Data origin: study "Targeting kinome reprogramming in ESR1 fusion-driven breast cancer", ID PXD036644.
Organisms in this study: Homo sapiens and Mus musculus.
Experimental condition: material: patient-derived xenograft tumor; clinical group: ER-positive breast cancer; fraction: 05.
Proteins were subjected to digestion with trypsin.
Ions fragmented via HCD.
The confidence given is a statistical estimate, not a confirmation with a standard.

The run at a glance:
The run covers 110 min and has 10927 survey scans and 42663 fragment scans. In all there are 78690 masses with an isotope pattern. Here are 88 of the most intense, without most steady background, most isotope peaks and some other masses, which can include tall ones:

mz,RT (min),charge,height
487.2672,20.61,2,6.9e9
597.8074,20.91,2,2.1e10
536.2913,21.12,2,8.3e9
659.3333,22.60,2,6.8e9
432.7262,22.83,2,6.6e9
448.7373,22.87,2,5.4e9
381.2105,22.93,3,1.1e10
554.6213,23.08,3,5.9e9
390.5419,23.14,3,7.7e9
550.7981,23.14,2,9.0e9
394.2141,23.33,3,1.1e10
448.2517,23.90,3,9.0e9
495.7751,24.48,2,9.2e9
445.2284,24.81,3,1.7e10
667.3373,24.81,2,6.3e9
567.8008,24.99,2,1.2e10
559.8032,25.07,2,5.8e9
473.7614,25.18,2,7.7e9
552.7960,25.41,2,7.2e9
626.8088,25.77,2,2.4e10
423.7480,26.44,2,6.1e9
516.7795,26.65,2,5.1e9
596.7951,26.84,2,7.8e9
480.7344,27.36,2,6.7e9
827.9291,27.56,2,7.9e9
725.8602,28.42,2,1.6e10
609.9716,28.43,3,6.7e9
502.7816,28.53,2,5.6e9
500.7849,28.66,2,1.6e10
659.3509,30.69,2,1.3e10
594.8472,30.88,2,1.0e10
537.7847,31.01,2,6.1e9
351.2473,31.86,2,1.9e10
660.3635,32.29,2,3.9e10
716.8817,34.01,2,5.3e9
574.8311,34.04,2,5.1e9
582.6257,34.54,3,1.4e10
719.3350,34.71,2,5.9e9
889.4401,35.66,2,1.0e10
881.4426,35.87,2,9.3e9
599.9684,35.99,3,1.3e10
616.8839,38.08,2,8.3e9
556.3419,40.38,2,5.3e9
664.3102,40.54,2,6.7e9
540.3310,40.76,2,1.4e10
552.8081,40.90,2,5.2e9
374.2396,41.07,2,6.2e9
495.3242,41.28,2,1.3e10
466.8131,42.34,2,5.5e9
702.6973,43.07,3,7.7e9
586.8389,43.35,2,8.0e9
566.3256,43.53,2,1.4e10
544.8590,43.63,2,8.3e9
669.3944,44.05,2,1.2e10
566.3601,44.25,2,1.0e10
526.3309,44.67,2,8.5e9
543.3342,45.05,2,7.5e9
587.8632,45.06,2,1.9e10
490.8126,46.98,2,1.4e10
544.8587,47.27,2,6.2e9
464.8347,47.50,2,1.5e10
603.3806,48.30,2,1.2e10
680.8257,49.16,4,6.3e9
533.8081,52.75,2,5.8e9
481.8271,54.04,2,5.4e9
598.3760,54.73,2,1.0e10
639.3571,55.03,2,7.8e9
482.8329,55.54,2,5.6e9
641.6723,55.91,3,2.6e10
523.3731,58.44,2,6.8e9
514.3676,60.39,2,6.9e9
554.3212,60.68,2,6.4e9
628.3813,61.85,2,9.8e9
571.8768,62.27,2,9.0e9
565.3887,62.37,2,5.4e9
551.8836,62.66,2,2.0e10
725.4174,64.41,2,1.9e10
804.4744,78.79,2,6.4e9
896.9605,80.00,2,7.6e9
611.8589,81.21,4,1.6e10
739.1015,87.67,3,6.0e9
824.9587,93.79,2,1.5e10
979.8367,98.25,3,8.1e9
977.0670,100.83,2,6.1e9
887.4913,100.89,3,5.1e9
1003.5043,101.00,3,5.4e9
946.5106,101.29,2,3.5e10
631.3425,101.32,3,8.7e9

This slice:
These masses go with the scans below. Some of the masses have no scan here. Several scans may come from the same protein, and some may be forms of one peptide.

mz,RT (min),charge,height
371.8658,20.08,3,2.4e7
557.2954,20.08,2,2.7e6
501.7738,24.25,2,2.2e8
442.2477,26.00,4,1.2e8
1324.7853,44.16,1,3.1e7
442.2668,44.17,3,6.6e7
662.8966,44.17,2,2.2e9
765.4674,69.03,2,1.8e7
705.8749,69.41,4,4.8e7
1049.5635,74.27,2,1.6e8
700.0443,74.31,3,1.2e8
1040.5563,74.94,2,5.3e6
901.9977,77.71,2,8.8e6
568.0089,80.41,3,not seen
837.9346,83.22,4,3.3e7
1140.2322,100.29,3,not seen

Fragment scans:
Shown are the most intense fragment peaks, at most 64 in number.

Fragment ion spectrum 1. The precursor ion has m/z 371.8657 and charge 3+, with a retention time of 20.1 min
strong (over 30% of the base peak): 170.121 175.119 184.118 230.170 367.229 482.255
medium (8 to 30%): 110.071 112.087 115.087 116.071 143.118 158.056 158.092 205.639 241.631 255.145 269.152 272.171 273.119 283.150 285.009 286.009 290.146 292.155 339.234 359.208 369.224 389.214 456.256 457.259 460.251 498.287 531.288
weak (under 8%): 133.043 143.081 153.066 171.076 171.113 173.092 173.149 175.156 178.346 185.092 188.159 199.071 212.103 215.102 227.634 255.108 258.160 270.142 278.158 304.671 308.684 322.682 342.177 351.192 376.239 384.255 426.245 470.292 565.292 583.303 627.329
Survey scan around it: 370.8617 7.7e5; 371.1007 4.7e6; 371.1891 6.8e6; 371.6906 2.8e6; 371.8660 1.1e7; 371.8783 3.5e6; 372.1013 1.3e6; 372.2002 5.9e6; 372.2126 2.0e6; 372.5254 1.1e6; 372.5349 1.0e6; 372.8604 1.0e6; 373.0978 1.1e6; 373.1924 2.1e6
Labelled peaks: 175.119 is y1; 367.229 is b1; 230.170 is whole tag; 184.118 is b1^2+; 482.255 is b2; 241.631 is b2^2+; 460.251 is y4; 273.119 is y2-17; 339.234 is a1; 283.150 is b3-18^2+; 158.092 is y1-17; 389.214 is y3; 290.146 is y2; 143.118 is internal AV-28; 531.288 is y5; 292.155 is b3^2+; 110.071 is imm H; 115.087 is internal AA-28; 112.087 is imm R-17; 565.292 is b3-18; 171.113 is internal AV; 143.081 is internal AA; 583.303 is b3; 173.092 is internal TA; 215.102 is internal VD
Putative peptide: [+229.1629]-HDTAAVDR
How sure: high, 99%
Alternative assignments: none in contention

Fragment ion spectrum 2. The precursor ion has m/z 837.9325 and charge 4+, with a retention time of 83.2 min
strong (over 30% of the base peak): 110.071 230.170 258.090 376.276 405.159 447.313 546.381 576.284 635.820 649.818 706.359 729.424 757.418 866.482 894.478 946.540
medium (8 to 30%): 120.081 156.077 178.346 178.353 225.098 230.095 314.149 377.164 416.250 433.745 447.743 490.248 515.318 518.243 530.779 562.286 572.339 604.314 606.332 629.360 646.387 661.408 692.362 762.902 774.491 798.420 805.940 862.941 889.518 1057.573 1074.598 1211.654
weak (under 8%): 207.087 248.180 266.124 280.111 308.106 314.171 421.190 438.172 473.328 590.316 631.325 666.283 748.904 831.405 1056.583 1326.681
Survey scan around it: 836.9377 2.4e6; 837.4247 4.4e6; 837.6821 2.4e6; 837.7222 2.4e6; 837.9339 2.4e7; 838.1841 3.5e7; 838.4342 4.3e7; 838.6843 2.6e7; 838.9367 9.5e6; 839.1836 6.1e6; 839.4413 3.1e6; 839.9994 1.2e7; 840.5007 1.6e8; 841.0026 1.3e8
Labelled peaks: 757.418 is b5; 894.478 is b6; 110.071 is imm H; 946.540 is y7; 258.090 is internal PC[+57.0215]; 230.170 is whole tag; 546.381 is y3; 405.159 is internal PC[+57.0215]F; 729.424 is a5; 706.359 is b10^2+; 649.818 is b9^2+; 866.482 is a6; 376.276 is y1; 447.313 is y2; 576.284 is b8^2+; 661.408 is y4; 447.743 is b6^2+; 416.250 is b1; 774.491 is y5; 1074.598 is y8; 629.360 is b4; 518.243 is internal PC[+57.0215]FI; 1057.573 is y8-17; 762.902 is b11^2+; 230.095 is internal PC[+57.0215]-28; 798.420 is b12^2+; 862.941 is b13^2+; 515.318 is b2; 572.339 is b3; 120.081 is imm F; 889.518 is y6; 1211.654 is y9; 606.332 is y9^2+; 438.172 is internal GQN[+0.9840]H; 308.106 is internal C[+57.0215]F; 280.111 is internal C[+57.0215]F-28; 1056.583 is y8-18; 421.190 is internal C[+57.0215]FI; 314.171 is internal IAE; 631.325 is internal PC[+57.0215]FII; 1326.681 is y10; 266.124 is internal QH
Putative peptide: [+229.1629]-WVGGQHPC[+57.0215]FIIAEIGQN[+0.9840]HQGDLDVAK[+229.1629]
How sure: fairly high, 85%
Alternative assignments: [+229.1629]-WVGGQHPC[+57.0215]FIIAEIGQ[+0.9840]NHQGDLDVAK[+229.1629] (very low, 5%)

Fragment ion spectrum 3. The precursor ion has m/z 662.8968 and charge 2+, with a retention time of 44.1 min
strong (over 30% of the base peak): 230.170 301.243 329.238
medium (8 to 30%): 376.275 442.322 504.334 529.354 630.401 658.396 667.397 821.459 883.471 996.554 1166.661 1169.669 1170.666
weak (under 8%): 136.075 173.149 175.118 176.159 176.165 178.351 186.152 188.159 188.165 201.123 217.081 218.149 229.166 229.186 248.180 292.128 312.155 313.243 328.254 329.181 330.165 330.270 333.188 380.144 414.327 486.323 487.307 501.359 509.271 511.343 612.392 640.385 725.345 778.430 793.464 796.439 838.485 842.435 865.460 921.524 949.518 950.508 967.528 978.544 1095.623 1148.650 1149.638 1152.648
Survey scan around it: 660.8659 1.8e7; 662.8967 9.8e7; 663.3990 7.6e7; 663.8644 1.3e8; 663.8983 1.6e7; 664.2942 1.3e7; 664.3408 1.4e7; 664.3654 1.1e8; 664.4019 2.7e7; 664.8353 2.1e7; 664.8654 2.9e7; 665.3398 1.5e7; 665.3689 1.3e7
Labelled peaks: 230.170 is whole tag; 329.238 is b1; 301.243 is a1; 658.396 is b4; 883.471 is y5; 996.554 is y6; 376.275 is y1; 667.397 is y3; 442.322 is b2; 504.334 is y2; 529.354 is b3; 821.459 is b5; 630.401 is a4; 949.518 is b6; 796.439 is y4; 793.464 is a5; 640.385 is b4-18; 414.327 is a2; 487.307 is y2-17; 136.075 is imm Y; 312.155 is internal ISE-18; 292.128 is internal YQ; 921.524 is a6; 511.343 is b3-18; 217.081 is internal SE; 501.359 is a3; 380.144 is internal SEY; 778.430 is y4-18; 978.544 is y6-18; 486.323 is y2-18; 330.165 is internal ISE; 865.460 is y5-18; 201.123 is internal IS
Putative peptide: [+229.1629]-VISEYQK[+229.1629]
How sure: high, 99%
Alternative assignments: none in contention

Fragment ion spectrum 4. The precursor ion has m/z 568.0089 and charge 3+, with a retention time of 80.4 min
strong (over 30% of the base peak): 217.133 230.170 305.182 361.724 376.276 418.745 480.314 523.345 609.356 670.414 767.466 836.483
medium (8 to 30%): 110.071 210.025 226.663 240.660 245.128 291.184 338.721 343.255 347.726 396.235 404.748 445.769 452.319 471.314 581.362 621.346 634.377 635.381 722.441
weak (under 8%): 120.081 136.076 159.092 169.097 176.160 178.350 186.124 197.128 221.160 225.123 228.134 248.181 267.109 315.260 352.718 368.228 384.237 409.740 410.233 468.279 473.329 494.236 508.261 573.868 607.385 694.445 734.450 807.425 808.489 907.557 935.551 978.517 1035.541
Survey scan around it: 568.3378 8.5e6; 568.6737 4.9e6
Labelled peaks: 767.466 is y4; 523.345 is y2; 305.182 is b3^2+; 418.745 is b5^2+; 609.356 is b3; 670.414 is y3; 480.314 is b2; 836.483 is b5; 376.276 is y1; 361.724 is b4^2+; 230.170 is whole tag; 217.133 is internal PF-28; 343.255 is b1; 240.660 is b2^2+; 722.441 is b4; 245.128 is internal PF; 110.071 is imm H; 581.362 is a3; 452.319 is a2; 384.237 is y4^2+; 120.081 is imm F; 808.489 is a5; 315.260 is a1; 409.740 is b5-18^2+; 907.557 is a6; 935.551 is b6; 468.279 is b6^2+; 197.128 is internal VP; 410.233 is b5-17^2+; 228.134 is internal LN; 494.236 is internal HELN; 694.445 is a4; 267.109 is internal HE; 352.718 is b4-18^2+
Putative peptide: [+229.1629]-LHELNVPFFK[+229.1629]
How sure: high, 99%
Alternative assignments: none in contention

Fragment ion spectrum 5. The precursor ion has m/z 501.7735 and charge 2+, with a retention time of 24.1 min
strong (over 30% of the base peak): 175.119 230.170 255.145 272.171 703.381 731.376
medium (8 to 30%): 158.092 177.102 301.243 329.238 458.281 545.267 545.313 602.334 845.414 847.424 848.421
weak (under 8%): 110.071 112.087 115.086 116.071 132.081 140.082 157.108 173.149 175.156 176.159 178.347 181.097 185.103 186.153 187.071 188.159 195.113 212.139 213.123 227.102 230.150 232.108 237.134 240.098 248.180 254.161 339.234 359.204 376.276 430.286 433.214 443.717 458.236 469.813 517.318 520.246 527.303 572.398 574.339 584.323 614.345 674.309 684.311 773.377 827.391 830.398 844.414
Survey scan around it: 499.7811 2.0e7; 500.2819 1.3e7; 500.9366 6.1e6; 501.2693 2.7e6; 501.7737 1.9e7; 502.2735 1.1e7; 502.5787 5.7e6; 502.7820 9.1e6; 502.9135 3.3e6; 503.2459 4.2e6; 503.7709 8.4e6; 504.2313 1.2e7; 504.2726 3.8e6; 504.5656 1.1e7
Labelled peaks: 272.171 is y2; 175.119 is y1; 703.381 is a5; 230.170 is whole tag; 731.376 is b5; 255.145 is y2-17; 602.334 is b4; 458.281 is b2; 329.238 is b1; 301.243 is a1; 545.313 is b3; 158.092 is y1-17; 545.267 is y5; 674.309 is y6; 254.161 is y2-18; 430.286 is a2; 574.339 is a4; 112.087 is imm R-17; 517.318 is a3; 584.323 is b4-18; 157.108 is y1-18; 527.303 is b3-18; 227.102 is internal EP; 187.071 is internal GE; 458.236 is y4
Putative peptide: [+229.1629]-VESGEPR
How sure: high, 99%
Alternative assignments: none in contention

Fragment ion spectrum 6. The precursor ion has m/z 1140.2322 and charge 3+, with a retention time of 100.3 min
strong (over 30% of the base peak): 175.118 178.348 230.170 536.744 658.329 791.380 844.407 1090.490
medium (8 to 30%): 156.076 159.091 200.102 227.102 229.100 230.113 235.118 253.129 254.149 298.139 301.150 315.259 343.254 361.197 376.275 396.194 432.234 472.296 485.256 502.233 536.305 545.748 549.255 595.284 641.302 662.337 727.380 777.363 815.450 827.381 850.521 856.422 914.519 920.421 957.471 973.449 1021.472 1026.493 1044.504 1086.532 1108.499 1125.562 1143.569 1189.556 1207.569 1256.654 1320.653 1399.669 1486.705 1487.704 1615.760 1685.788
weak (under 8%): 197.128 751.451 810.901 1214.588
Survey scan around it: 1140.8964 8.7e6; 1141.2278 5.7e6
Labelled peaks: 658.329 is y5; 844.407 is y6; 175.118 is y1; 1090.490 is b8-18; 791.380 is b5; 230.170 is whole tag; 1207.569 is b9; 432.234 is y3; 1108.499 is b8; 856.422 is b6-64; 549.255 is b3; 662.337 is b4; 973.449 is y7; 1143.569 is b9-64; 920.421 is b6; 298.139 is internal PEA; 485.256 is b3-64; 1487.704 is y12 iso1; 1044.504 is b8-64; 727.380 is b5-64; 361.197 is y2; 1399.669 is y11; 227.102 is internal PE; 159.091 is imm W; 1021.472 is b7; 1189.556 is b9-18; 230.113 is internal TQ; 1086.532 is y8; 641.302 is y5-17; 301.150 is internal TQA; 1486.705 is y12; 1256.654 is b10-64; 1685.788 is y14; 200.102 is internal QA; 1320.653 is b10; 957.471 is b7-64; 827.381 is y6-17; 1214.588 is y9
Putative peptide: [+229.1629]-GM[+15.9949]DLEETSVLTQALAQSGQQLEWPEAWR
How sure: high, 99%
Alternative assignments: none in contention

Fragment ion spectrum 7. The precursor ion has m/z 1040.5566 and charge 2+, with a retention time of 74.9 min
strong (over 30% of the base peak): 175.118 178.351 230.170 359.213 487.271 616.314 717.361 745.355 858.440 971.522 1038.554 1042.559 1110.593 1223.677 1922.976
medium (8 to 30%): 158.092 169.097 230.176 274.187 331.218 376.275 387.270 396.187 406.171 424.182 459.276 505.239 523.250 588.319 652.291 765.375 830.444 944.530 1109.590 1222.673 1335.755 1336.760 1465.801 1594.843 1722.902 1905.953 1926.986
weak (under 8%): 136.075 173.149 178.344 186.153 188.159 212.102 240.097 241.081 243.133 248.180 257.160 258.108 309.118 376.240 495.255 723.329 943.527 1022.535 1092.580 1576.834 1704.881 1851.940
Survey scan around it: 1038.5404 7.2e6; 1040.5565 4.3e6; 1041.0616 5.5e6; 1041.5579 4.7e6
Labelled peaks: 745.355 is b4; 858.440 is b5; 230.170 is whole tag; 175.118 is y1; 971.522 is b6; 1038.554 is y10; 359.213 is b1; 1042.559 is b7; 616.314 is b3; 717.361 is a4; 487.271 is b2; 1223.677 is y12 iso1; 1109.590 is y11; 331.218 is a1; 1222.673 is y12; 588.319 is a3; 387.270 is y3; 830.444 is a5; 1335.755 is y13; 274.187 is y2; 424.182 is internal PAD[-18.0106]GT; 459.276 is a2; 158.092 is y1-17; 169.097 is internal AP; 523.250 is internal PAD[-18.0106]GTV; 257.160 is y2-17; 1704.881 is y16-17; 943.527 is a6; 258.108 is internal QE; 243.133 is internal EL; 240.097 is internal QE-18
Putative peptide: [+229.1629]-EQEELLAPAD[-18.0106]GTVELVR
How sure: low, 60%
Alternative assignments: [+229.1629]-EQEELLAPADGT[-18.0106]VELVR (very low, 15%); something unlisted (very low, 25%)

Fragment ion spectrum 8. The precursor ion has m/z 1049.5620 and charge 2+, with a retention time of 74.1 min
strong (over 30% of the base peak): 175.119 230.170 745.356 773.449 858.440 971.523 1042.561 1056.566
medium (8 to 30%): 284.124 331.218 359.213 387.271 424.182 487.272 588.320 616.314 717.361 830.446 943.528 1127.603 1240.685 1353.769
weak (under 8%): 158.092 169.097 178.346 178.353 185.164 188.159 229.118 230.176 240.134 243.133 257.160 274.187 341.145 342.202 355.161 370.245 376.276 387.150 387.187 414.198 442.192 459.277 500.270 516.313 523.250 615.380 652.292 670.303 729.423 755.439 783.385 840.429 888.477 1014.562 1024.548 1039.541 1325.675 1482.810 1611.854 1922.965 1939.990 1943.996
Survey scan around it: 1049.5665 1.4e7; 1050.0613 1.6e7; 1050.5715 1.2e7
Labelled peaks: 773.449 is y7; 745.356 is b4; 858.440 is b5; 971.523 is b6; 1042.561 is b7; 230.170 is whole tag; 175.119 is y1; 1056.566 is y10; 616.314 is b3; 717.361 is a4; 359.213 is b1; 1127.603 is y11; 487.272 is b2; 830.446 is a5; 387.271 is y3; 588.320 is a3; 331.218 is a1; 284.124 is internal PAD; 1240.685 is y12; 1353.769 is y13; 943.528 is a6; 1482.810 is y14; 459.277 is a2; 257.160 is y2-17; 442.192 is internal PADGT; 341.145 is internal PADG; 240.134 is internal APA; 387.187 is internal GTVE; 755.439 is y7-18; 888.477 is y8; 229.118 is internal VE; 516.313 is y4; 158.092 is y1-17; 1611.854 is y15; 169.097 is internal AP; 355.161 is internal APAD; 615.380 is y5; 243.133 is internal EL; 370.245 is y3-17; 274.187 is y2; 387.150 is internal QEE; 342.202 is internal VEL; 1039.541 is y10-17; 1325.675 is b10; 840.429 is b5-18; 1024.548 is b7-18; 1014.562 is a7
Putative peptide: [+229.1629]-EQEELLAPADGTVELVR
How sure: high, 99%
Alternative assignments: none in contention

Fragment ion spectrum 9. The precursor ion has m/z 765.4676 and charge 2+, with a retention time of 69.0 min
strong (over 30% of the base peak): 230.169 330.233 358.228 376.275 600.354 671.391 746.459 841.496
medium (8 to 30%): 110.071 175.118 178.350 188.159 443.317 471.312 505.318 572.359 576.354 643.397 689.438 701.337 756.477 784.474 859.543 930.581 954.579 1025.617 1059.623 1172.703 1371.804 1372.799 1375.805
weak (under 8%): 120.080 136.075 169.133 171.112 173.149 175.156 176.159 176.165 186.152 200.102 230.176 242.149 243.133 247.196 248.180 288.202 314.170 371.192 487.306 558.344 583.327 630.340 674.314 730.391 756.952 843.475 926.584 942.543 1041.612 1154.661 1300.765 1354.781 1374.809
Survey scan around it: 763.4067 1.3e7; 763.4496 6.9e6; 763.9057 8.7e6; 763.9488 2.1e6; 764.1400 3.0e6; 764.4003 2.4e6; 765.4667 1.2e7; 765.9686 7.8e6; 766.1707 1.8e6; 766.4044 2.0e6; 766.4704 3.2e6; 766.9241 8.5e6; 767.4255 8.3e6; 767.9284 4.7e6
Labelled peaks: 230.169 is whole tag; 358.228 is b1; 600.354 is b3; 671.391 is b4; 376.275 is y1; 746.459 is y5; 841.496 is b6; 330.233 is a1; 576.354 is y3; 784.474 is b5; 471.312 is b2; 505.318 is y2; 954.579 is b7; 859.543 is y6; 930.581 is y7; 1172.703 is y9; 572.359 is a3; 1059.623 is y8; 689.438 is y4; 443.317 is a2; 1025.617 is b8; 643.397 is a4; 756.477 is a5; 1154.661 is b9; 926.584 is a7; 314.170 is internal LEA; 242.149 is internal ALG; 371.192 is internal EALG; 583.327 is b3-17; 243.133 is internal LE; 1041.612 is y8-18; 487.306 is y2-18; 171.112 is internal LG; 558.344 is y3-18; 756.952 is precursor-17^2+
Putative peptide: [+229.1629]-QLEALGLAEK[+229.1629]
How sure: high, 99%
Alternative assignments: none in contention

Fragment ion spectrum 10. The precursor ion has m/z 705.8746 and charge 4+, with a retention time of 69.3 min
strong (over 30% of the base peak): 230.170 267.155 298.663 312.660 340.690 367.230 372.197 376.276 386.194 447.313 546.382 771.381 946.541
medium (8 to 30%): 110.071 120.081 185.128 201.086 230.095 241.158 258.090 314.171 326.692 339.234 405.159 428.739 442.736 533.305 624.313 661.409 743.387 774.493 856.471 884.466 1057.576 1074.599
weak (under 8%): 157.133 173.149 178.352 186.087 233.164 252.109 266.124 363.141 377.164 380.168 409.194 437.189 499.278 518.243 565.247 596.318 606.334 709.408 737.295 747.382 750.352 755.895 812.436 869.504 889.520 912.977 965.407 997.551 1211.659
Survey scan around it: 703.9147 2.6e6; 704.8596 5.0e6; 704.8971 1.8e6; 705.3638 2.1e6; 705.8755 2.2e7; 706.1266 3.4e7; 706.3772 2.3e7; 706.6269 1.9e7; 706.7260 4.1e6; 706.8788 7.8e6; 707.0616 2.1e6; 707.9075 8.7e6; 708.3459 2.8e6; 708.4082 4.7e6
Labelled peaks: 367.230 is b1; 447.313 is y2; 312.660 is b3^2+; 386.194 is b4^2+; 230.170 is whole tag; 771.381 is b4; 946.541 is y7; 376.276 is y1; 546.382 is y3; 442.736 is b5^2+; 661.409 is y4; 624.313 is b3; 884.466 is b5; 120.081 is imm F; 743.387 is a4; 774.493 is y5; 258.090 is internal PC[+57.0215]; 339.234 is a1; 1074.599 is y8; 405.159 is internal PC[+57.0215]F; 1057.576 is y8-17; 110.071 is imm H; 230.095 is internal PC[+57.0215]-28; 856.471 is a5; 314.171 is internal IAE; 201.086 is internal AE; 185.128 is internal IA; 437.189 is internal GQNH; 252.109 is internal NH; 266.124 is internal HQ; 755.895 is y12^2+; 889.520 is y6; 606.334 is y9^2+; 1211.659 is y9; 499.278 is b6^2+; 596.318 is a3; 997.551 is b6; 380.168 is internal QNH; 518.243 is internal PC[+57.0215]FI; 747.382 is y12-17^2+; 812.436 is y13^2+; 186.087 is internal GQ; 157.133 is internal IA-28
Putative peptide: [+229.1629]-HPC[+57.0215]FIIAEIGQNHQGDIDVAK[+229.1629]
How sure: low, 50%
Alternative assignments: [+229.1629]-HPC[+57.0215]FIIAEIGQNHQGDLDVAK[+229.1629] (low, 50%)

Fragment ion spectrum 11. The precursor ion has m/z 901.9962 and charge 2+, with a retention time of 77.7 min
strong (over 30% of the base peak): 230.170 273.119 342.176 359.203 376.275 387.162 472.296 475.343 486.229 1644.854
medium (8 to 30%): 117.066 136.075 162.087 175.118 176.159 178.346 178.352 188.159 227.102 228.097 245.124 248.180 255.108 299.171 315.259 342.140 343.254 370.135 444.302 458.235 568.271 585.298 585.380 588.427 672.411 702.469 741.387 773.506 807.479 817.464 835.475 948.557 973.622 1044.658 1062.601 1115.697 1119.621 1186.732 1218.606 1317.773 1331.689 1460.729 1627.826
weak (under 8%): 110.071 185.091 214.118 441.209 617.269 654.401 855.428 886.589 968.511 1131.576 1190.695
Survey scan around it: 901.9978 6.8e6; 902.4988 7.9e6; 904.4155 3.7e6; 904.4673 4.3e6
Labelled peaks: 230.170 is whole tag; 472.296 is b2; 342.176 is y3-17; 359.203 is y3; 585.298 is y5; 343.254 is b1; 175.118 is y1; 672.411 is b4; 1119.621 is b8; 835.475 is b5; 315.259 is a1; 585.380 is b3; 1331.689 is y12; 1218.606 is y11; 948.557 is b6; 568.271 is y5-17; 1062.601 is b7; 1460.729 is y13; 444.302 is a2; 741.387 is y7; 245.124 is y2-17; 136.075 is imm Y; 817.464 is b5-18; 807.479 is a5; 654.401 is b4-18; 1131.576 is y10; 855.428 is y8; 968.511 is y9
Putative peptide: [+229.1629]-LELSYLNGVPEPSR
How sure: high, 99%
Alternative assignments: none in contention

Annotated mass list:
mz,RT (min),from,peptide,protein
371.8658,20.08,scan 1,[+229.1629]-HDTAAVDR,ZWILCH
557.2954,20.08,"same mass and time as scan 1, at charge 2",[+229.1629]-HDTAAVDR,ZWILCH
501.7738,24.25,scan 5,[+229.1629]-VESGEPR,ZWILCH
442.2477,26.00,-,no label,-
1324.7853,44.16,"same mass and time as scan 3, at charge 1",[+229.1629]-VISEYQK[+229.1629],NANS
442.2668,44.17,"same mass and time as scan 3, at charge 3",[+229.1629]-VISEYQK[+229.1629],NANS
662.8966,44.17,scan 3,[+229.1629]-VISEYQK[+229.1629],NANS
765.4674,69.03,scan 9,[+229.1629]-QLEALGLAEK[+229.1629],Synj1
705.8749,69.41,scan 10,[+229.1629]-HPC[+57.0215]FIIAEIGQNHQGDIDVAK[+229.1629] (I or L uncertain),NANS
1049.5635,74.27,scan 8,[+229.1629]-EQEELLAPADGTVELVR,TYMP
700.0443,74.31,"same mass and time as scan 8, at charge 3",[+229.1629]-EQEELLAPADGTVELVR,TYMP
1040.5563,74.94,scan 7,[+229.1629]-EQEELLAPAD[-18.0106]GTVELVR (uncertain),"TYMP, if the peptide is right"
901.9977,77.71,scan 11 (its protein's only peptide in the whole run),[+229.1629]-LELSYLNGVPEPSR,KHDRBS1 (rests on one peptide)
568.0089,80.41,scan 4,[+229.1629]-LHELNVPFFK[+229.1629],NANS
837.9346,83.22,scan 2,[+229.1629]-WVGGQHPC[+57.0215]FIIAEIGQN[+0.9840]HQGDLDVAK[+229.1629] (site uncertain),NANS
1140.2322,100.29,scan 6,[+229.1629]-GM[+15.9949]DLEETSVLTQALAQSGQQLEWPEAWR,TYMP

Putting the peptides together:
- Scans 1 and 5: 2 peptides of Protein zwilch homolog (ZWILCH, Q9H900). These scans cover residues 253-259 and 327-334 of its 591 residues.
- Scans 2, 3, 4 and 10: 4 peptides of N-acetylneuraminate-9-phosphate synthase (NANS, Q9NR45). These scans cover residues 12-37, 122-131 and 199-205 of its 359 residues.
- Scans 6 and 8: 2 peptides of Thymidine phosphorylase (TYMP, P19971). These scans cover residues 82-109 and 377-393 of its 482 residues. Scan 7 may belong here too.